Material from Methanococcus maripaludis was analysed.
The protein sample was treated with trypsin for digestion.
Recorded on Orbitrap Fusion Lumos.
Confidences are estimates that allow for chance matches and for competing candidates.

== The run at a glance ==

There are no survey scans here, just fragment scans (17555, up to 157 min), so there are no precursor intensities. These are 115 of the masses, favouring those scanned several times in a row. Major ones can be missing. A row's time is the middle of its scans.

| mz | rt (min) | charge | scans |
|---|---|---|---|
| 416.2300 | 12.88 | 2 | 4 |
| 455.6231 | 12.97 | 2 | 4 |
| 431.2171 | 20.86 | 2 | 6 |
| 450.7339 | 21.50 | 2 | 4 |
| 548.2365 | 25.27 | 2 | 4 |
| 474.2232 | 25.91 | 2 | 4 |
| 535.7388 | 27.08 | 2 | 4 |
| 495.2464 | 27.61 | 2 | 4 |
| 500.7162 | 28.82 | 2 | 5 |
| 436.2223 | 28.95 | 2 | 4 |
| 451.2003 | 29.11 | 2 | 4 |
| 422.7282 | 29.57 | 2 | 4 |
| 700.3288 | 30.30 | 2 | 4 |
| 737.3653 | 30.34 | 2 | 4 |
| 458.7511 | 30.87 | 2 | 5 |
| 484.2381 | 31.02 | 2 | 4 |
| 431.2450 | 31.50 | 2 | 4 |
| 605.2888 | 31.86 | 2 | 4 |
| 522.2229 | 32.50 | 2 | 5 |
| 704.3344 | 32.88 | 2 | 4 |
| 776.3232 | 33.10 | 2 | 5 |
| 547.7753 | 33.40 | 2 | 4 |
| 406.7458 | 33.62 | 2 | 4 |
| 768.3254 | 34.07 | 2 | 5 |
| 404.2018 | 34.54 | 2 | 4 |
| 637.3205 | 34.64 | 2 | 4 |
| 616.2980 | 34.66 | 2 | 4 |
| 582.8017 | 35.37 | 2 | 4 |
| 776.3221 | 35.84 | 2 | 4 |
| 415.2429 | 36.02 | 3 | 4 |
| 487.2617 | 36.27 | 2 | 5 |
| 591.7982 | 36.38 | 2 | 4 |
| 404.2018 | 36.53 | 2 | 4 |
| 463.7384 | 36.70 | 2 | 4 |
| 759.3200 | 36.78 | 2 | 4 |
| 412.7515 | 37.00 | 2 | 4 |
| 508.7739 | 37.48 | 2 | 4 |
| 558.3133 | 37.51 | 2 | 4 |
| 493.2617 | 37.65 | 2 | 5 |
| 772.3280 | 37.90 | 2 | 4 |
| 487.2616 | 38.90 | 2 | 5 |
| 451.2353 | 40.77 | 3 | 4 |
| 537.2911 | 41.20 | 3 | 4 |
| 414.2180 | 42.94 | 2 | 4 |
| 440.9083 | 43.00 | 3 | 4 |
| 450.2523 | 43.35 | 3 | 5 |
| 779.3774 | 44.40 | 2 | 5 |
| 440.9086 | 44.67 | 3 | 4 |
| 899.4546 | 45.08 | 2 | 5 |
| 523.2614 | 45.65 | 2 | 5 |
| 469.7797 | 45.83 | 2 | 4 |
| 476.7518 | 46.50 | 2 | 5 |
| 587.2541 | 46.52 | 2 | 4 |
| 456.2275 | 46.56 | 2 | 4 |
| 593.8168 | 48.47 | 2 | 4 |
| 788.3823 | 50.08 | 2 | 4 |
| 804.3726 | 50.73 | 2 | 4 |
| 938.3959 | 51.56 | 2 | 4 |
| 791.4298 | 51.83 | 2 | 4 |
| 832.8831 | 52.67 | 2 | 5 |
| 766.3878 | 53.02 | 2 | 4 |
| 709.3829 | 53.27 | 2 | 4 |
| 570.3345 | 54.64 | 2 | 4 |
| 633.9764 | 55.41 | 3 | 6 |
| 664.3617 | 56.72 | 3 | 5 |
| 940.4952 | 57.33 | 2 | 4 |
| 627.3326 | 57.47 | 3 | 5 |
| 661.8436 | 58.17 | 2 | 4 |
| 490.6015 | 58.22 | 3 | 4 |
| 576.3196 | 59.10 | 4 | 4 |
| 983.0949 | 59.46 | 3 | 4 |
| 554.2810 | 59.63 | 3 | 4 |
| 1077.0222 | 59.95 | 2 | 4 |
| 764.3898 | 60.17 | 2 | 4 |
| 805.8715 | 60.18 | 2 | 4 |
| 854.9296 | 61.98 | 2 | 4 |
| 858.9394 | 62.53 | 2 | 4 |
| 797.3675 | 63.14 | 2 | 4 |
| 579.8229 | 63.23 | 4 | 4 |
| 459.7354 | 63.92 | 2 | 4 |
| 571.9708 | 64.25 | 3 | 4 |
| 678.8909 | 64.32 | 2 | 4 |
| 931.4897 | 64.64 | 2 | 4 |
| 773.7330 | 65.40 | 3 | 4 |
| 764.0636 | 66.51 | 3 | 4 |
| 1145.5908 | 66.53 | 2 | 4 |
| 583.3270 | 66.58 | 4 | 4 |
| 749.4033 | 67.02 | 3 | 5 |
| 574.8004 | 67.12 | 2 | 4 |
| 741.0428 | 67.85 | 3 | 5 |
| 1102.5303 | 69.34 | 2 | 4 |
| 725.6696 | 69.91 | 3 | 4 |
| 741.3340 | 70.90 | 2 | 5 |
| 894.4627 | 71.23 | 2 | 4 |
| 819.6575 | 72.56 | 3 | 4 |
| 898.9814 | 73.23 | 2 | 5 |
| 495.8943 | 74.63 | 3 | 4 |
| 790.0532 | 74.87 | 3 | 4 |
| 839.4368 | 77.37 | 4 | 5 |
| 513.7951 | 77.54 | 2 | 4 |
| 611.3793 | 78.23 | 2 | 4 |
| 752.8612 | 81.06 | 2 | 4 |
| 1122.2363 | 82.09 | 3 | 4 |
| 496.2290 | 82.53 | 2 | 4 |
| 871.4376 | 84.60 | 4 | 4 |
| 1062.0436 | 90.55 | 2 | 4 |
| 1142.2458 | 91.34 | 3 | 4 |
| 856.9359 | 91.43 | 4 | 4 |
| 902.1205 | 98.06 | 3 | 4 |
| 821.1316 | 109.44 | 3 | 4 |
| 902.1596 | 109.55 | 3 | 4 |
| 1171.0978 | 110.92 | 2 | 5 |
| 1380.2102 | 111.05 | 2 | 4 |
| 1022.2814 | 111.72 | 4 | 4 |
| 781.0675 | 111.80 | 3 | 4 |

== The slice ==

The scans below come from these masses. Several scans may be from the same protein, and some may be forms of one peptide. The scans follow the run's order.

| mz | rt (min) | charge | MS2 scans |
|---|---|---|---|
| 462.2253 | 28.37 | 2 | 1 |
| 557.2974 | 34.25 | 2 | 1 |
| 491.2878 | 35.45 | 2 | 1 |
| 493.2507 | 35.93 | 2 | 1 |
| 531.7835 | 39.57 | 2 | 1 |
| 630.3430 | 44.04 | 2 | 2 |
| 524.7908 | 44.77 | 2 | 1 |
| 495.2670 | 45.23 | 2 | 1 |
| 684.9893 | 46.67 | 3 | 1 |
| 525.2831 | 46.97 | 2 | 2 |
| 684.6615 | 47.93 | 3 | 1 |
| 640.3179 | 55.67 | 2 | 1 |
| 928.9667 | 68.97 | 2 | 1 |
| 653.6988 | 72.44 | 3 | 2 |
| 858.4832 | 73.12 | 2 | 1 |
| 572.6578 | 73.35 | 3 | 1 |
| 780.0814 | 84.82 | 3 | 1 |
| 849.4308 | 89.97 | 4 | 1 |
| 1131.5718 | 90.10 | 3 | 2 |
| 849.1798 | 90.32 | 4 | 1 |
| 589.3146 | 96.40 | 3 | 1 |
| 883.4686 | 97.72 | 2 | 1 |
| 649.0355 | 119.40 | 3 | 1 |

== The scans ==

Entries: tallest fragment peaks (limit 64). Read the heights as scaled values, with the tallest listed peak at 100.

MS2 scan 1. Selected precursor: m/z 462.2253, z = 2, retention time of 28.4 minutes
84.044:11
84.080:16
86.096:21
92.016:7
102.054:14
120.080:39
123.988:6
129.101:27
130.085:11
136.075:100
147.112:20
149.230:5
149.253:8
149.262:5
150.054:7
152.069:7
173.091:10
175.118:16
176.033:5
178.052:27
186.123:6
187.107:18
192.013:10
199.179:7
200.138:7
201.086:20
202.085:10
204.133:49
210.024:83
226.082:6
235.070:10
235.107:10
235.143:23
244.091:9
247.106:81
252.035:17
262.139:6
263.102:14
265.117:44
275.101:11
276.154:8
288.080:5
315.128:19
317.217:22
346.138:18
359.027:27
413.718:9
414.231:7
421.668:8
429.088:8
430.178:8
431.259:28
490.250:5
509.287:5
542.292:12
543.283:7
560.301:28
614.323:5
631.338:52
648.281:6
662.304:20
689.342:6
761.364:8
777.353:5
Peaks accounted for: [(147.112, "y1+ +K"), (204.133, "y2+ +G"), (317.217, "y3+ +L"), (431.259, "y4+ +N"), (560.301, "y5+ +E"), (631.338, "y6+ +A"), (129.101, "y1-H2O+"), (130.085, "y1-NH3+"), (186.123, "y2-H2O+"), (187.107, "y2-NH3+"), (414.231, "y4-NH3+"), (542.292, "y5-H2O+"), (275.101, "b2-H2O+"), (346.138, "b3-H2O+"), (102.054, "a1+"), (265.117, "a2+"), (173.091, "int. AE-CO"), (201.086, "int. AE"), (226.082, "int. EN-H2O"), (235.107, "int. YA"), (244.091, "int. EN"), (315.128, "int. AEN"), (84.044, "imm. E-H2O"), (84.080, "imm. K-NH3"), (86.096, "imm. L/I"), (136.075, "imm. Y")]
Sequence: EYAENLGK
Estimated probability: 0.99
Source protein: acetate--CoA ligase (ADP-forming) (acd, Q6M0L7)

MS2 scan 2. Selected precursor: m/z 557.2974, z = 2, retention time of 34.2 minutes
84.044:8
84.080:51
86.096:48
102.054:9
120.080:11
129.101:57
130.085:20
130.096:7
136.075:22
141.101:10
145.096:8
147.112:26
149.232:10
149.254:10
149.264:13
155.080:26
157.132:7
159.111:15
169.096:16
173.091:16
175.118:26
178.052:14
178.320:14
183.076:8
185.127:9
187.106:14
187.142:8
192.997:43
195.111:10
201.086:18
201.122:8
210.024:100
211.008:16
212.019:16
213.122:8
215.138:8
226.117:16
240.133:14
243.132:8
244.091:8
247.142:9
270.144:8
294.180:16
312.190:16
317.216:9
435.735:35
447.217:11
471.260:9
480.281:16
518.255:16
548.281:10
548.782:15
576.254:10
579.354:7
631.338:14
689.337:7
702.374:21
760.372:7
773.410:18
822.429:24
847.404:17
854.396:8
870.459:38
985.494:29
Peaks accounted for: [(147.112, "y1+ +K"), (317.216, "y3+ +GI"), (480.281, "y4+ +Y"), (822.429, "y7+ +NEV"), (985.494, "y8+ +Y"), (854.396, "b7+"), (129.101, "y1-H2O+"), (130.085, "y1-NH3+"), (548.782, "precursor-NH3++"), (84.044, "imm. E-H2O"), (84.080, "imm. K-NH3"), (86.096, "imm. L/I"), (102.054, "imm. E"), (136.075, "imm. Y")]
Sequence: KYNEVYGIK
Estimated probability: 0.99
Source protein: acetate--CoA ligase (ADP-forming) (acd, Q6M0L7)

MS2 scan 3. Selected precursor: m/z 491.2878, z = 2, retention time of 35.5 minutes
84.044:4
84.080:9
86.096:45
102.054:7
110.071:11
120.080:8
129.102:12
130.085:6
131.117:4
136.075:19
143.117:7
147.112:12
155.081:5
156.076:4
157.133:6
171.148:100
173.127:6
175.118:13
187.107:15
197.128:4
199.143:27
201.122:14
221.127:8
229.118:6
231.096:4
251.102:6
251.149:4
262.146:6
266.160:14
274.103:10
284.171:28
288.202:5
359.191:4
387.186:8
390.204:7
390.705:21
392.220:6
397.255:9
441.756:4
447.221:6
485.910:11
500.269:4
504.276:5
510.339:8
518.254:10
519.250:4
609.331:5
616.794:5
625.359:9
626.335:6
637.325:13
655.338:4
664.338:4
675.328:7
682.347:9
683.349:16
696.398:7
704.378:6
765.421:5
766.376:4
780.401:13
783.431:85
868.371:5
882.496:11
Peaks accounted for: [(147.112, "y1+ +K"), (284.171, "y2+ +H"), (397.255, "y3+ +L"), (510.339, "y4+ +I"), (625.359, "y5+ +D"), (696.398, "y6+ +A"), (783.431, "y7+ +S"), (392.220, "y7++"), (882.496, "y8+ +V"), (441.756, "y8++"), (199.143, "b2+ +VV"), (129.102, "y1-H2O+"), (130.085, "y1-NH3+"), (266.160, "y2-H2O+"), (765.421, "y7-H2O+"), (171.148, "a2+"), (187.107, "int. VS"), (201.122, "int. DI-CO"), (229.118, "int. DI"), (251.149, "int. LH"), (274.103, "int. SAD"), (387.186, "int. SADI"), (84.080, "imm. K-NH3"), (86.096, "imm. L/I"), (110.071, "imm. H")]
Sequence: VVSADILHK
Estimated probability: 0.99
Source protein: acetate--CoA ligase (ADP-forming) (acd, Q6M0L7)

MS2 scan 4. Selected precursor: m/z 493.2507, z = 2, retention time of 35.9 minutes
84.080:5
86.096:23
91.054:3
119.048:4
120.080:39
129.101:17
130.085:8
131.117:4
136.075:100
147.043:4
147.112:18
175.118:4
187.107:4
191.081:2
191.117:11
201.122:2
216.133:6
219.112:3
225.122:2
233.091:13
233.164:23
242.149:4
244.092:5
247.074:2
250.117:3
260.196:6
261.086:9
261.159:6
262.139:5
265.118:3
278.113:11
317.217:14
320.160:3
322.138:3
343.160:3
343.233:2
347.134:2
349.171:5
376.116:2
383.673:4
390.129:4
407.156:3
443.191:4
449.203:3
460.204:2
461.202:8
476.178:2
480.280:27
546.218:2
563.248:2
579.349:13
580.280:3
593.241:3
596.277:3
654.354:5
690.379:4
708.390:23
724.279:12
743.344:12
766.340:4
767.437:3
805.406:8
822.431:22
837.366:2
Against scan 2, this peptide measures about 128.09 Da lighter. Shared peaks include that scan's y1+, y3+, y4+ and y7+.
Peaks accounted for: [(147.112, "y1+ +K"), (260.196, "y2+ +I"), (317.217, "y3+ +G"), (480.280, "y4+ +Y"), (579.349, "y5+ +V"), (708.390, "y6+ +E"), (822.431, "y7+ +N"), (278.113, "b2+ +YN"), (407.156, "b3+ +E"), (129.101, "y1-H2O+"), (130.085, "y1-NH3+"), (690.379, "y6-H2O+"), (805.406, "y7-NH3+"), (261.086, "b2-NH3+"), (390.129, "b3-NH3+"), (250.117, "a2+"), (244.092, "int. NE"), (320.160, "int. VYG"), (343.160, "int. NEV"), (449.203, "int. EVYG"), (84.080, "imm. K-NH3"), (86.096, "imm. L/I"), (136.075, "imm. Y")]
Sequence: YNEVYGIK
Estimated probability: 0.99
Source protein: acetate--CoA ligase (ADP-forming) (acd, Q6M0L7)

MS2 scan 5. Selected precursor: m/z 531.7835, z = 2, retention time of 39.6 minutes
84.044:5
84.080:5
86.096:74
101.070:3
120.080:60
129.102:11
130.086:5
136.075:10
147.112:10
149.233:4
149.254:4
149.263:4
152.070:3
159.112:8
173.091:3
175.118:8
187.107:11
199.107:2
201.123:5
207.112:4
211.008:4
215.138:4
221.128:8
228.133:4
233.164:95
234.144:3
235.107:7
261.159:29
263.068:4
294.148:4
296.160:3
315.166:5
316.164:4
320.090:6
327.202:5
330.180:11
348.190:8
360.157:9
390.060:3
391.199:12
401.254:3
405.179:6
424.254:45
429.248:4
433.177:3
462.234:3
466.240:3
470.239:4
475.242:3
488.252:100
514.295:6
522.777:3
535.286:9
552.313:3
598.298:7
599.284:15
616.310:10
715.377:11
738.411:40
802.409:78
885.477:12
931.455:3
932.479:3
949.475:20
Peaks accounted for: [(147.112, "y1+ +K"), (294.148, "y2+ +M(+15.99)"), (391.199, "y3+ +P"), (488.252, "y4+ +P"), (616.310, "y5+ +Q"), (715.377, "y6+ +V"), (802.409, "y7+ +S"), (949.475, "y8+ +F"), (475.242, "y8++"), (261.159, "b2+ +IF"), (348.190, "b3+ +S"), (129.102, "y1-H2O+"), (130.086, "y1-NH3+"), (327.202, "y3-CH4SO+"), (424.254, "y4-CH4SO+"), (470.239, "y4-H2O+"), (552.313, "y5-CH4SO+"), (599.284, "y5-NH3+"), (738.411, "y7-CH4SO+"), (885.477, "y8-CH4SO+"), (466.240, "y8-H2O++"), (330.180, "b3-H2O+"), (429.248, "b4-H2O+"), (233.164, "a2+"), (522.777, "precursor-H2O++"), (159.112, "int. SV-CO"), (187.107, "int. SV"), (207.112, "int. FS-CO"), (228.133, "int. VQ"), (235.107, "int. FS"), (315.166, "int. SVQ"), (462.234, "int. FSVQ"), (84.044, "imm. Q-NH3"), (84.080, "imm. K-NH3"), (86.096, "imm. L/I"), (101.070, "imm. Q"), (120.080, "imm. F")]
Sequence: IFSVQPPM(+15.99)K
Estimated probability: 0.99
Source protein: acetate--CoA ligase (ADP-forming) (acd, Q6M0L7)

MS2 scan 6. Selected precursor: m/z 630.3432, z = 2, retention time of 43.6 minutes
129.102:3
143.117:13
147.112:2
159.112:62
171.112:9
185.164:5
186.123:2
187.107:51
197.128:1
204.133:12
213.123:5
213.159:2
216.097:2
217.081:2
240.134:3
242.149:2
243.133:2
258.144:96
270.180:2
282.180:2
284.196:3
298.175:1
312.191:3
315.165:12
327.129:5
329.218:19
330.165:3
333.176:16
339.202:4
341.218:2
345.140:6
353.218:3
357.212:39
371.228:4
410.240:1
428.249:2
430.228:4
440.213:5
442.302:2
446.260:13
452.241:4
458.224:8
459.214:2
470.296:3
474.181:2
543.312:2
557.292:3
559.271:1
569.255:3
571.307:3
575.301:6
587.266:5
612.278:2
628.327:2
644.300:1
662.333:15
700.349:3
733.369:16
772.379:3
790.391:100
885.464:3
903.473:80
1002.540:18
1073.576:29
Peaks accounted for: [(147.112, "y1+ +K"), (204.133, "y2+ +G"), (333.176, "y3+ +E"), (446.260, "y4+ +I"), (575.301, "y5+ +E"), (662.333, "y6+ +S"), (733.369, "y7+ +A"), (790.391, "y8+ +G"), (903.473, "y9+ +I"), (452.241, "y9++"), (1002.540, "y10+ +V"), (1073.576, "y11+ +A"), (187.107, "b2+ +SV"), (258.144, "b3+ +A"), (357.212, "b4+ +V"), (470.296, "b5+ +I"), (129.102, "y1-H2O+"), (186.123, "y2-H2O+"), (315.165, "y3-H2O+"), (428.249, "y4-H2O+"), (557.292, "y5-H2O+"), (772.379, "y8-H2O+"), (885.464, "y9-H2O+"), (240.134, "b3-H2O+"), (339.202, "b4-H2O+"), (159.112, "a2+"), (329.218, "a4+"), (442.302, "a5+"), (143.117, "int. VA-CO"), (171.112, "int. VA"), (185.164, "int. VI-CO"), (213.159, "int. VI"), (216.097, "int. GAS"), (217.081, "int. SE"), (242.149, "int. IGA"), (243.133, "int. EI"), (270.180, "int. VAV"), (284.196, "int. AVI"), (330.165, "int. SEI"), (341.218, "int. AVIG"), (345.140, "int. GASE")]
Sequence: SVAVIGASEIEGK
Estimated probability: 0.99
Source protein: acetate--CoA ligase (ADP-forming) (acd, Q6M0L7)

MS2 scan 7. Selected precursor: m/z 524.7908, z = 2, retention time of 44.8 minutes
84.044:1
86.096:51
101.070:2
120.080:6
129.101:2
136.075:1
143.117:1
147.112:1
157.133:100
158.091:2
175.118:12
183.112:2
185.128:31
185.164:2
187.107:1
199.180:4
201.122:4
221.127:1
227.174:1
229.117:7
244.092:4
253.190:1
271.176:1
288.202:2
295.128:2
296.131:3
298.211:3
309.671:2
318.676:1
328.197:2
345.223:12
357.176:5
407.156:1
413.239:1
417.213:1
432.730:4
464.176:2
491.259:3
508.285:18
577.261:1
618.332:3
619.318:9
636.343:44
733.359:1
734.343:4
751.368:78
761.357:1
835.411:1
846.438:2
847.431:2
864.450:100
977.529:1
Peaks accounted for: [(175.118, "y1+ +R"), (288.202, "y2+ +I"), (345.223, "y3+ +G"), (508.285, "y4+ +Y"), (636.343, "y5+ +Q"), (318.676, "y5++"), (751.368, "y6+ +D"), (864.450, "y7+ +I"), (432.730, "y7++"), (977.529, "y8+ +I"), (185.128, "b2+ +AI"), (298.211, "b3+ +I"), (413.239, "b4+ +D"), (158.091, "y1-NH3+"), (271.176, "y2-NH3+"), (328.197, "y3-NH3+"), (491.259, "y4-NH3+"), (619.318, "y5-NH3+"), (733.359, "y6-H2O+"), (734.343, "y6-NH3+"), (846.438, "y7-H2O+"), (847.431, "y7-NH3+"), (157.133, "a2+"), (199.180, "int. II-CO"), (201.122, "int. ID-CO"), (227.174, "int. II"), (229.117, "int. ID"), (244.092, "int. DQ"), (357.176, "int. IDQ"), (407.156, "int. DQY"), (464.176, "int. DQYG"), (84.044, "imm. Q-NH3"), (86.096, "imm. L/I"), (101.070, "imm. Q"), (136.075, "imm. Y")]
Sequence: AIIDQYGIR
Estimated probability: 0.99
Source protein: acetate--CoA ligase (ADP-forming) (acd, Q6M0L7)

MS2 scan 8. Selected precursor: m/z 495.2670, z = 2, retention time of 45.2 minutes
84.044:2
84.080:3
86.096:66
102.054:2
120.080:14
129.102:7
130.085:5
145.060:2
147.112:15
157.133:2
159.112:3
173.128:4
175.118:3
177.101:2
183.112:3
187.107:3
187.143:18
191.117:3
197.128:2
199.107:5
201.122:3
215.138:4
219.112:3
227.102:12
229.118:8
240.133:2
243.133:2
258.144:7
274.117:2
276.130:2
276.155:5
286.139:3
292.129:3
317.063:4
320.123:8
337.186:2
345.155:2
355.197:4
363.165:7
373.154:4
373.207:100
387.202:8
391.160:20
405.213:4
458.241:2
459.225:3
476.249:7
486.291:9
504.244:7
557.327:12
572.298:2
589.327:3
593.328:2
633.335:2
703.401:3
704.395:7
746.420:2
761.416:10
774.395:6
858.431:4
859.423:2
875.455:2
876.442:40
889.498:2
Peaks accounted for: [(147.112, "y1+ +K"), (276.155, "y2+ +E"), (373.207, "y3+ +P"), (486.291, "y4+ +I"), (557.327, "y5+ +A"), (704.395, "y6+ +F"), (761.416, "y7+ +G"), (876.442, "y8+ +N(+0.98)"), (229.118, "b2+ +LN(+0.98)"), (286.139, "b3+ +G"), (504.244, "b5+ +FA"), (129.102, "y1-H2O+"), (130.085, "y1-NH3+"), (355.197, "y3-H2O+"), (858.431, "y8-H2O+"), (859.423, "y8-NH3+"), (201.122, "a2+"), (258.144, "a3+"), (476.249, "a5+"), (191.117, "int. FA-CO"), (199.107, "int. PE-CO"), (219.112, "int. FA"), (227.102, "int. PE"), (320.123, "int. N(+0.98)GF"), (391.160, "int. N(+0.98)GFA"), (84.044, "imm. E-H2O"), (84.080, "imm. K-NH3"), (86.096, "imm. L/I"), (102.054, "imm. E"), (120.080, "imm. F")]
Sequence: LN(+0.98)GFAIPEK
Estimated probability: 0.99
Source protein: acetate--CoA ligase (ADP-forming) (acd, Q6M0L7)

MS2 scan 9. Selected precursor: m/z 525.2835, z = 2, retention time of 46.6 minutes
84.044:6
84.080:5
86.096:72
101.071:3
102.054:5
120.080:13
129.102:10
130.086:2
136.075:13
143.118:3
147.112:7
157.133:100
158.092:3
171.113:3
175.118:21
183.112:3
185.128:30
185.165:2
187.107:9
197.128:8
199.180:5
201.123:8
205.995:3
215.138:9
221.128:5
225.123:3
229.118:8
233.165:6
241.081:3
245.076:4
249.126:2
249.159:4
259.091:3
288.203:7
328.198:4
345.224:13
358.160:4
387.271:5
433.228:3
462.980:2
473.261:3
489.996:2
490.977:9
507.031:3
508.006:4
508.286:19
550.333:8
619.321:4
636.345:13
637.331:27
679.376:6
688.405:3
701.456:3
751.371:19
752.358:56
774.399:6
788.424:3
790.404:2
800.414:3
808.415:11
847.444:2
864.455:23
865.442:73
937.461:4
Against scan 7, the neutral mass is about 0.99 Da heavier. The peaks in common include scan 7's b2+, y1+, y2+, y3+ and y4+. Moved by the same mass, divided by the ion's charge: scan 7's y5+ to 637.331, y6+ to 752.358, y7+ to 865.442, y7++ to 433.228.
Peaks accounted for: [(175.118, "y1+ +R"), (288.203, "y2+ +I"), (345.224, "y3+ +G"), (508.286, "y4+ +Y"), (637.331, "y5+ +Q(+0.98)"), (752.358, "y6+ +D"), (865.442, "y7+ +I"), (433.228, "y7++"), (185.128, "b2+ +AI"), (158.092, "y1-NH3+"), (328.198, "y3-NH3+"), (157.133, "a2+"), (143.118, "int. GI-CO"), (171.113, "int. GI"), (201.123, "int. ID-CO"), (229.118, "int. ID"), (245.076, "int. DQ(+0.98)"), (358.160, "int. IDQ(+0.98)"), (86.096, "imm. L/I"), (136.075, "imm. Y")]
Sequence: AIIDQ(+0.98)YGIR
Estimated probability: 0.95
Source protein: acetate--CoA ligase (ADP-forming) (acd, Q6M0L7)

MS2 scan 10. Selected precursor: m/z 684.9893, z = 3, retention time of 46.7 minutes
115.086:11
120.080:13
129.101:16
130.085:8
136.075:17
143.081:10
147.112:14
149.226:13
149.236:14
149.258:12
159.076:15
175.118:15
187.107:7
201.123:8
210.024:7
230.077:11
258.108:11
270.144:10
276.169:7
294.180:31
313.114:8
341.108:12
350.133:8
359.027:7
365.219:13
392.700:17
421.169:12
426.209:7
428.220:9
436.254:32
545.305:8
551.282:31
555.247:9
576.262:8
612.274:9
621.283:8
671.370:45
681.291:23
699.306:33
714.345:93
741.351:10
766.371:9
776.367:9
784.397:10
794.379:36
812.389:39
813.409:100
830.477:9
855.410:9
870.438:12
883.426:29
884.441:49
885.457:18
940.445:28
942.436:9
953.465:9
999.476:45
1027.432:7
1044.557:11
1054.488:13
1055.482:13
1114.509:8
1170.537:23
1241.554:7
Peaks accounted for: [(147.112, "y1+ +K"), (294.180, "y2+ +F"), (365.219, "y3+ +A"), (436.254, "y4+ +A"), (551.282, "y5+ +D"), (714.345, "y6+ +Y"), (813.409, "y7+ +V"), (884.441, "y8+ +A"), (999.476, "y9+ +N(+0.98)"), (1170.537, "y11+ +GN"), (621.283, "y12++ +A"), (143.081, "b2+ +AA"), (555.247, "b6+"), (612.274, "b7+ +G"), (699.306, "b8+ +S"), (812.389, "b9+ +L"), (883.426, "b10+ +A"), (940.445, "b11+ +G"), (1054.488, "b12+ +N"), (129.101, "y1-H2O+"), (130.085, "y1-NH3+"), (276.169, "y2-H2O+"), (741.351, "y15-NH3++"), (681.291, "b8-H2O+"), (794.379, "b9-H2O+"), (576.262, "b13-H2O++"), (115.086, "a2+"), (784.397, "a9+"), (159.076, "int. AS"), (201.123, "int. SL"), (230.077, "int. NN(+0.98)"), (258.108, "int. DAA"), (350.133, "int. YDA"), (421.169, "int. YDAA"), (120.080, "imm. F"), (136.075, "imm. Y")]
Sequence: AASSHTGSLAGNN(+0.98)AVYDAAFK
Estimated probability: 0.95
Source protein: acetate--CoA ligase (ADP-forming) (acd, Q6M0L7)

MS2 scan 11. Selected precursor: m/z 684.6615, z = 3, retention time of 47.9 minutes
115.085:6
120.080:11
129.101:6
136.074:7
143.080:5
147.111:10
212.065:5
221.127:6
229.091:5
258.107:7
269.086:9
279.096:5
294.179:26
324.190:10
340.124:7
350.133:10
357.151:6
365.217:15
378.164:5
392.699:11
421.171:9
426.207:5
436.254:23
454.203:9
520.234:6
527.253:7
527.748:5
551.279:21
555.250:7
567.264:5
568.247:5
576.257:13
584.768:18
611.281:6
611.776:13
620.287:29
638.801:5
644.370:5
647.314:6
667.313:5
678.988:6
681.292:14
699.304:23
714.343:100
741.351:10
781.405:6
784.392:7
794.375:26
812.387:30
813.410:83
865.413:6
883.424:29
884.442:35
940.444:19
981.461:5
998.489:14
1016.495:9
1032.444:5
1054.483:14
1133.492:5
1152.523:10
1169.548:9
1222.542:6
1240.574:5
Compared with scan 10, this peptide measures about 0.98 Da lighter. Shared peaks include that scan's y1+, y2+, y3+, y4+, y5+, y6+, y7+ and y8+. Shifted by that mass: that scan's y9+ to 998.489, y11+ to 1169.548.
Peaks accounted for: [(147.111, "y1+ +K"), (294.179, "y2+ +F"), (365.217, "y3+ +A"), (436.254, "y4+ +A"), (551.279, "y5+ +D"), (714.343, "y6+ +Y"), (813.410, "y7+ +V"), (884.442, "y8+ +A"), (998.489, "y9+ +N"), (1169.548, "y11+ +GN"), (143.080, "b2+ +AA"), (454.203, "b5+ +SSH"), (555.250, "b6+ +T"), (699.304, "b8+ +GS"), (812.387, "b9+ +L"), (883.424, "b10+ +A"), (940.444, "b11+ +G"), (1054.483, "b12+ +N"), (527.748, "b12++"), (584.768, "b13++ +N"), (620.287, "b14++ +A"), (129.101, "y1-H2O+"), (981.461, "y9-NH3+"), (1152.523, "y11-NH3+"), (681.292, "b8-H2O+"), (794.375, "b9-H2O+"), (865.413, "b10-H2O+"), (576.257, "b13-NH3++"), (1222.542, "b14-NH3+"), (611.281, "b14-H2O++"), (611.776, "b14-NH3++"), (115.085, "a2+"), (426.207, "a5+"), (527.253, "a6+"), (784.392, "a9+"), (678.988, "precursor-NH3+++"), (229.091, "int. NN"), (258.107, "int. DAA"), (279.096, "int. YD"), (350.133, "int. YDA"), (357.151, "int. AGNN"), (378.164, "int. VYD"), (421.171, "int. YDAA"), (120.080, "imm. F"), (136.074, "imm. Y")]
Sequence: AASSHTGSLAGNNAVYDAAFK
Estimated probability: 0.99
Source protein: acetate--CoA ligase (ADP-forming) (acd, Q6M0L7)

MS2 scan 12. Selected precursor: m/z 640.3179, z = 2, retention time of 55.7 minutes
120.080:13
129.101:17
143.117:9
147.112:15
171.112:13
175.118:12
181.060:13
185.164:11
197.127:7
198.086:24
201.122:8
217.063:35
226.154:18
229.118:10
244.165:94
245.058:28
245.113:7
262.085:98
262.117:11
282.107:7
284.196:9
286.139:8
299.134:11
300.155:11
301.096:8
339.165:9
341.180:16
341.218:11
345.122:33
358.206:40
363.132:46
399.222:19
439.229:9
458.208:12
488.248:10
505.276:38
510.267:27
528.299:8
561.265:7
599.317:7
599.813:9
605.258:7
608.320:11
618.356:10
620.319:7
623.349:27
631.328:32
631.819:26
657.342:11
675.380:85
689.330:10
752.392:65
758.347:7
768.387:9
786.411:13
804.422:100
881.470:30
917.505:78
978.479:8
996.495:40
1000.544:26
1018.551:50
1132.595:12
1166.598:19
Peaks accounted for: [(147.112, "y1+ +K"), (244.165, "y2+ +P"), (358.206, "y3+ +N"), (505.276, "y4+ +F"), (618.356, "y5+ +I"), (675.380, "y6+ +G"), (804.422, "y7+ +E"), (917.505, "y8+ +L"), (1018.551, "y9+ +T"), (1132.595, "y10+ +N"), (262.085, "b2+ +M(+15.99)N"), (363.132, "b3+ +T"), (605.258, "b5+ +LE"), (129.101, "y1-H2O+"), (226.154, "y2-H2O+"), (341.180, "y3-NH3+"), (488.248, "y4-NH3+"), (786.411, "y7-H2O+"), (1000.544, "y9-H2O+"), (198.086, "b2-CH4SO+"), (245.058, "b2-NH3+"), (299.134, "b3-CH4SO+"), (345.122, "b3-H2O+"), (458.208, "b4-H2O+"), (608.320, "precursor-CH4SO++"), (143.117, "int. GI-CO"), (171.112, "int. GI"), (262.117, "int. FN"), (300.155, "int. LEG"), (120.080, "imm. F")]
Sequence: M(+15.99)NTLEGIFNPK
Estimated probability: 0.99
Source protein: acetate--CoA ligase (ADP-forming) (acd, Q6M0L7)

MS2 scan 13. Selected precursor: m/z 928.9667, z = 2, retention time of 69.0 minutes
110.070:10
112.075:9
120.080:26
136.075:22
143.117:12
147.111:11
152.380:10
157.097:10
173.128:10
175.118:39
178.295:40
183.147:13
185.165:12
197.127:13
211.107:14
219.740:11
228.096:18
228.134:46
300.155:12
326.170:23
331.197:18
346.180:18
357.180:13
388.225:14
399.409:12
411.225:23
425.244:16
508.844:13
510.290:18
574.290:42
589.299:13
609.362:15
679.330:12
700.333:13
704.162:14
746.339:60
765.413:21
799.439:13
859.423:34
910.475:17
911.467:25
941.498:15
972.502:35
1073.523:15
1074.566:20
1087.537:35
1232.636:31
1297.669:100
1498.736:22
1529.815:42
Peaks accounted for: [(175.118, "y1+ +R"), (388.225, "y3+ +VN"), (574.290, "y5+ +AD"), (746.339, "y7+ +GD"), (859.423, "y8+ +I"), (972.502, "y9+ +L"), (1087.537, "y10+ +D"), (1297.669, "y12+ +PL"), (1498.736, "y14+ +SN"), (228.096, "b3-H2O+"), (326.170, "int. PLD"), (609.362, "int. PLDLIG")]
Sequence: TSGISNPLDLIGDADVNR
Estimated probability: 0.99
Source protein: acetate--CoA ligase (ADP-forming) (acd, Q6M0L7)

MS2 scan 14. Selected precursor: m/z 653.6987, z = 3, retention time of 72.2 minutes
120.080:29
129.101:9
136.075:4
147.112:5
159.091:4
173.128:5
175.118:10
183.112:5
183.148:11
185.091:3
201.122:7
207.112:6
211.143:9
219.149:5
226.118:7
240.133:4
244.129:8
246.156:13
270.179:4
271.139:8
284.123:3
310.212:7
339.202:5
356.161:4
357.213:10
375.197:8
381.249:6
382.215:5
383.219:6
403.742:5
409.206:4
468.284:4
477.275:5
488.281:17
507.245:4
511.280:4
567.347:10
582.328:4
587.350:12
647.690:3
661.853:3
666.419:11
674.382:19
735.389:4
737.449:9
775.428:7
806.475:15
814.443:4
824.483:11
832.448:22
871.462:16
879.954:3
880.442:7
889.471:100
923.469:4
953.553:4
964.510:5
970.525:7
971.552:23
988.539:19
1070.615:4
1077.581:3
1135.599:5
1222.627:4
Peaks accounted for: [(175.118, "y1+ +R"), (246.156, "y2+ +A"), (375.197, "y3+ +E"), (488.281, "y4+ +L"), (587.350, "y5+ +V"), (674.382, "y6+ +S"), (775.428, "y7+ +T"), (832.448, "y8+ +G"), (889.471, "y9+ +G"), (988.539, "y10+ +V"), (1135.599, "y11+ +F"), (1222.627, "y12+ +S"), (244.129, "b2+ +DK"), (357.213, "b3+ +I"), (567.347, "b5+ +PI"), (666.419, "b6+ +V"), (737.449, "b7+ +A"), (824.483, "b8+ +S"), (971.552, "b9+ +F"), (1070.615, "b10+ +V"), (814.443, "y8-H2O+"), (871.462, "y9-H2O+"), (970.525, "y10-H2O+"), (226.118, "b2-H2O+"), (339.202, "b3-H2O+"), (806.475, "b8-H2O+"), (403.742, "b8-H2O++"), (953.553, "b9-H2O+"), (477.275, "b9-H2O++"), (647.690, "precursor-H2O+++"), (183.148, "int. IP-CO"), (211.143, "int. IP"), (310.212, "int. PIV"), (381.249, "int. PIVA"), (468.284, "int. PIVAS"), (120.080, "imm. F")]
Sequence: DKIPIVASFVGGTSVLEAR
Estimated probability: 0.99
Source protein: acetate--CoA ligase (ADP-forming) (acd, Q6M0L7)

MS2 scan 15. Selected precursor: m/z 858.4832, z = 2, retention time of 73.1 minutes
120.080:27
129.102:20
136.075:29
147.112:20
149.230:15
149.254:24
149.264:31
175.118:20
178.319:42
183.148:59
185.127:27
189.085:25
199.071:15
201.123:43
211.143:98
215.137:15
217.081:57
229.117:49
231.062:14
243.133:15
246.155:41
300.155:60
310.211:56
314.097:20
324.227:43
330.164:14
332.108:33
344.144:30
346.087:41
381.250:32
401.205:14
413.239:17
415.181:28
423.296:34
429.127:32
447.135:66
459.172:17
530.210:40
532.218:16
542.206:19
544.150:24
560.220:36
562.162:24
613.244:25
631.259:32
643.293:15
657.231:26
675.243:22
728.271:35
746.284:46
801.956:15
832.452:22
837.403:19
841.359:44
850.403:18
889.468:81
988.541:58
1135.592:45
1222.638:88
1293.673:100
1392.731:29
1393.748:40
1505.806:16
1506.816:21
Compared with scan 14, this peptide measures about 243.12 Da lighter. Shared peaks include that scan's y1+, y2+, y8+, y9+, y10+, y11+ and y12+. Moved by the same mass: scan 14's b5+ to 324.227 (b3+ here), b6+ to 423.296 (b4+ here).
Peaks accounted for: [(175.118, "y1+ +R"), (246.155, "y2+ +A"), (832.452, "y8+"), (889.468, "y9+ +G"), (988.541, "y10+ +V"), (1135.592, "y11+ +F"), (1222.638, "y12+ +S"), (1293.673, "y13+ +A"), (1392.731, "y14+ +V"), (1505.806, "y15+ +I"), (801.956, "y16++ +P"), (211.143, "b2+ +IP"), (324.227, "b3+ +I"), (423.296, "b4+ +V"), (183.148, "a2+"), (310.211, "int. PIV"), (381.250, "int. PIVA"), (413.239, "int. VLEA"), (120.080, "imm. F"), (1506.816, "y15+ isotope")]
Sequence: IPIVASFVGGTSVLEAR
Estimated probability: 0.99
Source protein: acetate--CoA ligase (ADP-forming) (acd, Q6M0L7)

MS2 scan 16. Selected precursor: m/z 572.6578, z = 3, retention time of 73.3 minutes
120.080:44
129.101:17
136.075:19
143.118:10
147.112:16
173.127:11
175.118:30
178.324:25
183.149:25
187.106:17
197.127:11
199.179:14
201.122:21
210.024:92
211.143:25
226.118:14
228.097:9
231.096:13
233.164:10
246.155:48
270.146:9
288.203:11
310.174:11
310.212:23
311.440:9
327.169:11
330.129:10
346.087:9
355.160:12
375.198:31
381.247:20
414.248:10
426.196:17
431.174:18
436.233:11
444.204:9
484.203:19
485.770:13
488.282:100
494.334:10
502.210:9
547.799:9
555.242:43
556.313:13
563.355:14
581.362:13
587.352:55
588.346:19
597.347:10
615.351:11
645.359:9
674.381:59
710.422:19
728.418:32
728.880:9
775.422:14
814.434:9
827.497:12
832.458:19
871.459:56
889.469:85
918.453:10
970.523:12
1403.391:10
The same neutral mass as scan 15, at another charge and at about the same time. Shared peaks include that scan's b2+, y1+, y2+, y8+ and y9+.
Peaks accounted for: [(175.118, "y1+ +R"), (246.155, "y2+ +A"), (375.198, "y3+ +E"), (488.282, "y4+ +L"), (587.352, "y5+ +V"), (674.381, "y6+ +S"), (775.422, "y7+ +T"), (832.458, "y8+ +G"), (889.469, "y9+ +G"), (211.143, "b2+ +IP"), (494.334, "b5+ +IVA"), (581.362, "b6+ +S"), (827.497, "b8+ +FV"), (814.434, "y8-H2O+"), (871.459, "y9-H2O+"), (436.233, "y9-H2O++"), (970.523, "y10-H2O+"), (485.770, "y10-H2O++"), (563.355, "b6-H2O+"), (710.422, "b7-H2O+"), (183.149, "a2+"), (187.106, "int. SV"), (310.212, "int. PIV"), (381.247, "int. PIVA"), (615.351, "int. PIVASF"), (120.080, "imm. F")]
Sequence: IPIVASFVGGTSVLEAR
Estimated probability: 0.98
Source protein: acetate--CoA ligase (ADP-forming) (acd, Q6M0L7)

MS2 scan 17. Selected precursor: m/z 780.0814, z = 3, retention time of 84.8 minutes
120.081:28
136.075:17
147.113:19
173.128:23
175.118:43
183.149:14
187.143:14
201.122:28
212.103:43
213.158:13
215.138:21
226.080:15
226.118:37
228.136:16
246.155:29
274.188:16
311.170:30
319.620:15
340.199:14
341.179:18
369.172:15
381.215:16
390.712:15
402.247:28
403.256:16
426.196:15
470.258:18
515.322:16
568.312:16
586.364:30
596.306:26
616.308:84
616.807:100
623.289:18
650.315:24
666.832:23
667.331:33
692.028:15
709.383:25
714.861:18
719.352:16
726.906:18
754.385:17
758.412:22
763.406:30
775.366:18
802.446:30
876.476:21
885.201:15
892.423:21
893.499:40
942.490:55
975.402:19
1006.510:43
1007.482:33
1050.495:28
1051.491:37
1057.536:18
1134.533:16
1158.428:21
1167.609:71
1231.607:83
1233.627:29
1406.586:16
Peaks accounted for: [(175.118, "y1+ +R"), (246.155, "y2+ +A"), (402.247, "y4+ +GV"), (515.322, "y5+ +L"), (586.364, "y6+ +A"), (802.446, "y8+ +TD"), (1006.510, "y10+ +GM(+15.99)"), (1231.607, "y12+ +PQ"), (616.308, "y12++"), (666.832, "y13++ +T"), (212.103, "b2+ +PN"), (311.170, "b3+ +V"), (426.196, "b4+ +D"), (596.306, "b6+ +GL"), (709.383, "b7+ +L"), (893.499, "b9+ +AI"), (1167.609, "y12-CH4SO+"), (714.861, "y14-NH3++"), (763.406, "b8-NH3+"), (876.476, "b9-NH3+"), (228.136, "int. GVA"), (616.807, "y12++ isotope"), (667.331, "y13++ isotope")]
Sequence: PNVDGLLAILTPQGM(+15.99)TDALGVAR
Estimated probability: 0.99
Source protein: acetate--CoA ligase (ADP-forming) (acd, Q6M0L7)

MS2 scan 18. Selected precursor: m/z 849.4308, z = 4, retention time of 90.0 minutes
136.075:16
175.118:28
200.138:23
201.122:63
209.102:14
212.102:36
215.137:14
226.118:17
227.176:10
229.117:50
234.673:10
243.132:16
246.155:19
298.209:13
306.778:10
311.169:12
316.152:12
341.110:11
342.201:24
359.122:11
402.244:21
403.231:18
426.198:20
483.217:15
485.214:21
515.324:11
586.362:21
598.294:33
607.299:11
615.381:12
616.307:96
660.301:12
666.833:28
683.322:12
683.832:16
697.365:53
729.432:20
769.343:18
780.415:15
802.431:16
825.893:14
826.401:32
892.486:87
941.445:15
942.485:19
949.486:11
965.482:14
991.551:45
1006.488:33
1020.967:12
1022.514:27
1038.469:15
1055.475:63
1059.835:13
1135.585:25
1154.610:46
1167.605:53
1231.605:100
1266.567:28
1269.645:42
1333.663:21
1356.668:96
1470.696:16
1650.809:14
Peaks accounted for: [(175.118, "y1+ +R"), (246.155, "y2+ +A"), (402.244, "y4+ +GV"), (515.324, "y5+ +L"), (586.362, "y6+ +A"), (802.431, "y8+ +TD"), (949.486, "y9+ +M(+15.99)"), (1006.488, "y10+ +G"), (1231.605, "y12+ +PQ"), (616.307, "y12++"), (666.833, "y13++ +T"), (209.102, "b2+ +HA"), (485.214, "b4+ +FE"), (598.294, "b5+ +L"), (697.365, "b6+ +V"), (826.401, "b7+ +E"), (1055.475, "b9+ +ND"), (1266.567, "b11+ +PN"), (683.322, "b12++ +V"), (769.343, "b14++ +DG"), (825.893, "b15++ +L"), (342.201, "y7-H2O++"), (1167.605, "y12-CH4SO+"), (607.299, "y12-H2O++"), (965.482, "b18-H2O++"), (1022.514, "b19-NH3++"), (201.122, "int. VE-CO"), (212.102, "int. PN"), (215.137, "int. LT"), (226.118, "int. PQ"), (227.176, "int. LL"), (229.117, "int. VE"), (243.132, "int. EL"), (298.209, "int. LLA"), (311.169, "int. PNV"), (426.198, "int. DPNV"), (483.217, "int. PNVDG")]
Sequence: HAFELVENDPNVDGLLAILTPQGM(+15.99)TDALGVAR with an M+2 precursor
Estimated probability: 0.99
Source protein: acetate--CoA ligase (ADP-forming) (acd, Q6M0L7)

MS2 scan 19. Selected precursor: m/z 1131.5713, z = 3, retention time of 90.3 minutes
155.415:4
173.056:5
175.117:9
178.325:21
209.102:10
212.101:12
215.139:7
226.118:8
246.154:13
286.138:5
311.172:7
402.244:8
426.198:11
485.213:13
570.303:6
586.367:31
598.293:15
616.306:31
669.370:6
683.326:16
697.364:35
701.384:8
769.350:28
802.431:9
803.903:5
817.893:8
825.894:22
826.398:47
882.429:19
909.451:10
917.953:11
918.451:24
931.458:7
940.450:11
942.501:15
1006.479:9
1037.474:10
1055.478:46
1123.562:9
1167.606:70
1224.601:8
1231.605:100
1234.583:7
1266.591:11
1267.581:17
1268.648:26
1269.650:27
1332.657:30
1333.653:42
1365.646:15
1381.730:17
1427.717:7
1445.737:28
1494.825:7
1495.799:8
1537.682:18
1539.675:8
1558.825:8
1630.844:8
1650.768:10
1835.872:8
Against scan 17, this peptide measures about 1054.47 Da heavier. The peaks in common include scan 17's y1+, y2+, y4+, y6+, y8+, y12+ and y12++. Moved by the same mass: scan 17's b2+ to 1266.591 (b11+ here), b3+ to 1365.646 (b12+ here), b6+ to 1650.768 (b15+ here).
Peaks accounted for: [(175.117, "y1+ +R"), (246.154, "y2+ +A"), (402.244, "y4+ +GV"), (586.367, "y6+ +AL"), (701.384, "y7+ +D"), (802.431, "y8+ +T"), (1006.479, "y10+ +GM(+15.99)"), (1231.605, "y12+ +PQ"), (616.306, "y12++"), (1332.657, "y13+ +T"), (1445.737, "y14+ +L"), (1558.825, "y15+ +I"), (209.102, "b2+ +HA"), (485.213, "b4+ +FE"), (598.293, "b5+ +L"), (697.364, "b6+ +V"), (826.398, "b7+ +E"), (940.450, "b8+ +N"), (1055.478, "b9+ +D"), (1266.591, "b11+ +PN"), (1365.646, "b12+ +V"), (683.326, "b12++"), (1537.682, "b14+ +DG"), (769.350, "b14++"), (1650.768, "b15+ +L"), (825.894, "b15++"), (882.429, "b16++ +L"), (917.953, "b17++ +A"), (931.458, "y9-H2O+"), (942.501, "y10-CH4SO+"), (1167.606, "y12-CH4SO+"), (1268.648, "y13-CH4SO+"), (1381.730, "y14-CH4SO+"), (1427.717, "y14-H2O+"), (1494.825, "y15-CH4SO+"), (1037.474, "b9-H2O+"), (909.451, "b17-NH3++"), (570.303, "a5+"), (669.370, "a6+"), (173.056, "int. DG"), (212.101, "int. PN"), (215.139, "int. LT"), (226.118, "int. PQ"), (286.138, "int. DGL"), (311.172, "int. PNV"), (426.198, "int. DPNV"), (1269.650, "y13-CH4SO+ isotope"), (1333.653, "y13+ isotope")]
Sequence: HAFELVENDPNVDGLLAILTPQGM(+15.99)TDALGVAR
Estimated probability: 0.99
Source protein: acetate--CoA ligase (ADP-forming) (acd, Q6M0L7)

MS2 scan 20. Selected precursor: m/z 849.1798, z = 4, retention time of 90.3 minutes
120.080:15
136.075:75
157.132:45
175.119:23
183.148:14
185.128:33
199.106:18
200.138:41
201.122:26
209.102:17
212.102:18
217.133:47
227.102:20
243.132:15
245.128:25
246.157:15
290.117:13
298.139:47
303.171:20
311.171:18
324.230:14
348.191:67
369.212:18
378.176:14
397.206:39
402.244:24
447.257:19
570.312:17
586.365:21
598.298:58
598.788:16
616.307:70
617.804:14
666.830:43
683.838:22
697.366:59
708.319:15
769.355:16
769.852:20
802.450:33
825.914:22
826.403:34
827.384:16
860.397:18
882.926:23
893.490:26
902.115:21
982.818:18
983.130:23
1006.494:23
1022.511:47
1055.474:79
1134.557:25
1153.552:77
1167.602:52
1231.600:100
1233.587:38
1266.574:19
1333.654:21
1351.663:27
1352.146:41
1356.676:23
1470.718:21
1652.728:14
Peaks accounted for: [(175.119, "y1+ +R"), (246.157, "y2+ +A"), (402.244, "y4+ +GV"), (586.365, "y6+ +AL"), (802.450, "y8+ +TD"), (1006.494, "y10+ +GM(+15.99)"), (1134.557, "y11+ +Q"), (1231.600, "y12+ +P"), (616.307, "y12++"), (666.830, "y13++ +T"), (209.102, "b2+ +HA"), (598.298, "b5+ +FEL"), (697.366, "b6+ +V"), (826.403, "b7+ +E"), (1055.474, "b9+ +ND"), (1266.574, "b11+ +PN"), (769.355, "b14++ +VDG"), (1167.602, "y12-CH4SO+"), (1022.511, "b19-NH3++"), (311.171, "int. PNV"), (120.080, "imm. F"), (769.852, "b14++ isotope")]
Sequence: HAFELVENDPNVDGLLAILTPQGM(+15.99)TDALGVAR with an M+1 precursor
Estimated probability: 0.98
Source protein: acetate--CoA ligase (ADP-forming) (acd, Q6M0L7)

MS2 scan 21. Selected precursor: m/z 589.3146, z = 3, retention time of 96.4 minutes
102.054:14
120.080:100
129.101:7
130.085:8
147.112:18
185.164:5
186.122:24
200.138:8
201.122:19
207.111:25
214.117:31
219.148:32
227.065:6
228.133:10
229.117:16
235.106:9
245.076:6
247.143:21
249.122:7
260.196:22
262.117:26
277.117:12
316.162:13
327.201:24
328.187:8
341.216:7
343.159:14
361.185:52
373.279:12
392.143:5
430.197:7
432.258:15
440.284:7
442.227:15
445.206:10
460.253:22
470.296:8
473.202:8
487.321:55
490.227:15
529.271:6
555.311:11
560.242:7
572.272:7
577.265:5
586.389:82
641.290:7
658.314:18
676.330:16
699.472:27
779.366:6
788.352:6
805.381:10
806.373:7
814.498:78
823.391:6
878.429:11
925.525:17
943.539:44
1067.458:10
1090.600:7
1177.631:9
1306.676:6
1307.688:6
Peaks accounted for: [(147.112, "y1+ +K"), (260.196, "y2+ +L"), (373.279, "y3+ +L"), (487.321, "y4+ +N"), (586.389, "y5+ +V"), (699.472, "y6+ +L"), (814.498, "y7+ +D"), (943.539, "y8+ +E"), (1090.600, "y9+ +F"), (1177.631, "y10+ +S"), (1306.676, "y11+ +E"), (247.143, "b2+ +VF"), (361.185, "b3+ +N"), (460.253, "b4+ +V"), (676.330, "b6+ +ES"), (823.391, "b7+ +F"), (1067.458, "b9+ +ED"), (129.101, "y1-H2O+"), (130.085, "y1-NH3+"), (470.296, "y4-NH3+"), (925.525, "y8-H2O+"), (572.272, "b5-NH3+"), (658.314, "b6-H2O+"), (805.381, "b7-H2O+"), (806.373, "b7-NH3+"), (219.148, "a2+"), (432.258, "a4+"), (186.122, "int. NV-CO"), (200.138, "int. NL-CO"), (201.122, "int. VE-CO"), (207.111, "int. SF-CO"), (214.117, "int. NV"), (227.065, "int. ED-H2O"), (228.133, "int. NL"), (229.117, "int. VE"), (235.106, "int. SF"), (245.076, "int. ED"), (249.122, "int. FE-CO"), (262.117, "int. FN"), (277.117, "int. FE"), (327.201, "int. LVN"), (328.187, "int. DLV"), (341.216, "int. NLL"), (343.159, "int. NVE"), (392.143, "int. FED"), (440.284, "int. LVNL"), (442.227, "int. DLVN"), (490.227, "int. FNVE"), (102.054, "imm. E"), (120.080, "imm. F"), (1307.688, "y11+ isotope")]
Sequence: VFNVESFEDLVNLLK
Estimated probability: 0.99
Source protein: acetate--CoA ligase (ADP-forming) (acd, Q6M0L7)

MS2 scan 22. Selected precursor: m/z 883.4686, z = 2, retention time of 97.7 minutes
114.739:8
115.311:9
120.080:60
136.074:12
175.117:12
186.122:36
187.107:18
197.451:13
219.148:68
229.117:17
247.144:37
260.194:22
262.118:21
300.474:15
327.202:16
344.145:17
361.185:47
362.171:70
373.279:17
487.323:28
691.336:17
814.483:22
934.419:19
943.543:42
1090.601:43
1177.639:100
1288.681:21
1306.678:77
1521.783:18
Same neutral mass as scan 21, in a different charge state. Shared peaks include that scan's b3+, y2+, y3+, y4+, y8+, y9+, y10+ and y11+.
Peaks accounted for: [(260.194, "y2+ +LK"), (373.279, "y3+ +L"), (487.323, "y4+ +N"), (943.543, "y8+"), (1090.601, "y9+ +F"), (1177.639, "y10+ +S"), (1306.678, "y11+ +E"), (247.144, "b2+ +VF"), (361.185, "b3+ +N"), (1288.681, "y11-H2O+"), (934.419, "b8-H2O+"), (219.148, "a2+"), (229.117, "int. VE"), (262.118, "int. FN"), (327.202, "int. LVN"), (120.080, "imm. F")]
Sequence: VFNVESFEDLVNLLK
Estimated probability: 0.99
Source protein: acetate--CoA ligase (ADP-forming) (acd, Q6M0L7)

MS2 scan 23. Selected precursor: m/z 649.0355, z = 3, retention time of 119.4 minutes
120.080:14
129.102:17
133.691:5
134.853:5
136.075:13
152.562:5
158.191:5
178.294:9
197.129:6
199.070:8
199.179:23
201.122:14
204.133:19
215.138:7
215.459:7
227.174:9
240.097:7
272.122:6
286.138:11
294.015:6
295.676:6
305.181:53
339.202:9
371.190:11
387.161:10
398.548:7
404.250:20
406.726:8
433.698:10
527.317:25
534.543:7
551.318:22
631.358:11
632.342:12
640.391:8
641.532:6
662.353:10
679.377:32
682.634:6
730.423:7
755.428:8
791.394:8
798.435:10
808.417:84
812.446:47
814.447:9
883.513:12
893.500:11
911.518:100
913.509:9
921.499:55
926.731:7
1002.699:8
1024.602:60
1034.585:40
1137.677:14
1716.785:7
Peaks accounted for: [(204.133, "y2+ +GK"), (305.181, "y3+ +T"), (404.250, "y4+ +V"), (551.318, "y5+ +F"), (679.377, "y6+ +Q"), (808.417, "y7+ +E"), (921.499, "y8+ +I"), (1034.585, "y9+ +L"), (527.317, "b5+"), (755.428, "b7+ +ID"), (812.446, "b8+ +G"), (406.726, "b8++"), (911.518, "b9+ +V"), (1024.602, "b10+ +L"), (1137.677, "b11+ +I"), (129.102, "y1-H2O+"), (662.353, "y6-NH3+"), (791.394, "y7-NH3+"), (339.202, "b3-H2O+"), (893.500, "b9-H2O+"), (199.179, "int. II-CO"), (201.122, "int. VT"), (227.174, "int. II"), (272.122, "int. DGV"), (286.138, "int. IDG"), (371.190, "int. IEQ"), (120.080, "imm. F")]
Sequence: KIDGIIDGVLIEQFVTGK
Estimated probability: 0.99
Source protein: acetate--CoA ligase (ADP-forming) (acd, Q6M0L7)

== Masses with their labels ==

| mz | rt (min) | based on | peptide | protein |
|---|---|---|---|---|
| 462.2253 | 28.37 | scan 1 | EYAENLGK | acd |
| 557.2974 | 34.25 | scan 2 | KYNEVYGIK | acd |
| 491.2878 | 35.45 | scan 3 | VVSADILHK | acd |
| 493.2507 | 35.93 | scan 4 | YNEVYGIK | acd |
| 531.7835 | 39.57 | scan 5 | IFSVQPPM(+15.99)K | acd |
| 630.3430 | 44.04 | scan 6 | SVAVIGASEIEGK | acd |
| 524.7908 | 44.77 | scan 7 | AIIDQYGIR | acd |
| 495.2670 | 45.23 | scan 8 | LN(+0.98)GFAIPEK | acd |
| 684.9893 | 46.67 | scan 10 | AASSHTGSLAGNN(+0.98)AVYDAAFK | acd |
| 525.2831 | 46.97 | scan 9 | AIIDQ(+0.98)YGIR | acd |
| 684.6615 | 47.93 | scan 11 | AASSHTGSLAGNNAVYDAAFK | acd |
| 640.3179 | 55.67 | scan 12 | M(+15.99)NTLEGIFNPK | acd |
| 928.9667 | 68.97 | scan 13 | TSGISNPLDLIGDADVNR | acd |
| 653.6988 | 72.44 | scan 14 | DKIPIVASFVGGTSVLEAR | acd |
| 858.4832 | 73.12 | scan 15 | IPIVASFVGGTSVLEAR | acd |
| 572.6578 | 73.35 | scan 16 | IPIVASFVGGTSVLEAR | acd |
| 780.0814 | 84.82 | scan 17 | PNVDGLLAILTPQGM(+15.99)TDALGVAR | acd |
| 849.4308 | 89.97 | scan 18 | HAFELVENDPNVDGLLAILTPQGM(+15.99)TDALGVAR with an M+2 precursor | acd |
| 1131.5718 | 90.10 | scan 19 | HAFELVENDPNVDGLLAILTPQGM(+15.99)TDALGVAR | acd |
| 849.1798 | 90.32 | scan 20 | HAFELVENDPNVDGLLAILTPQGM(+15.99)TDALGVAR with an M+1 precursor | acd |
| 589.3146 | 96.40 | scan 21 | VFNVESFEDLVNLLK | acd |
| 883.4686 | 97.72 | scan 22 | VFNVESFEDLVNLLK | acd |
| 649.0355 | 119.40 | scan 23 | KIDGIIDGVLIEQFVTGK | acd |

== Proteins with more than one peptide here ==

- Scans 1, 2, 3, 4, 5, 6, 7, 8, 9, 10, 11, 12, 13, 14, 15, 16, 17, 18, 19, 20, 21, 22 and 23: 17 peptides of acetate--CoA ligase (ADP-forming) (acd, Q6M0L7). These scans cover residues 1-24, 49-57, 117-125, 248-268, 272-295, 341-358, 361-392, 406-424, 500-508, 519-526, 531-539 and 571-588 of its 702 residues.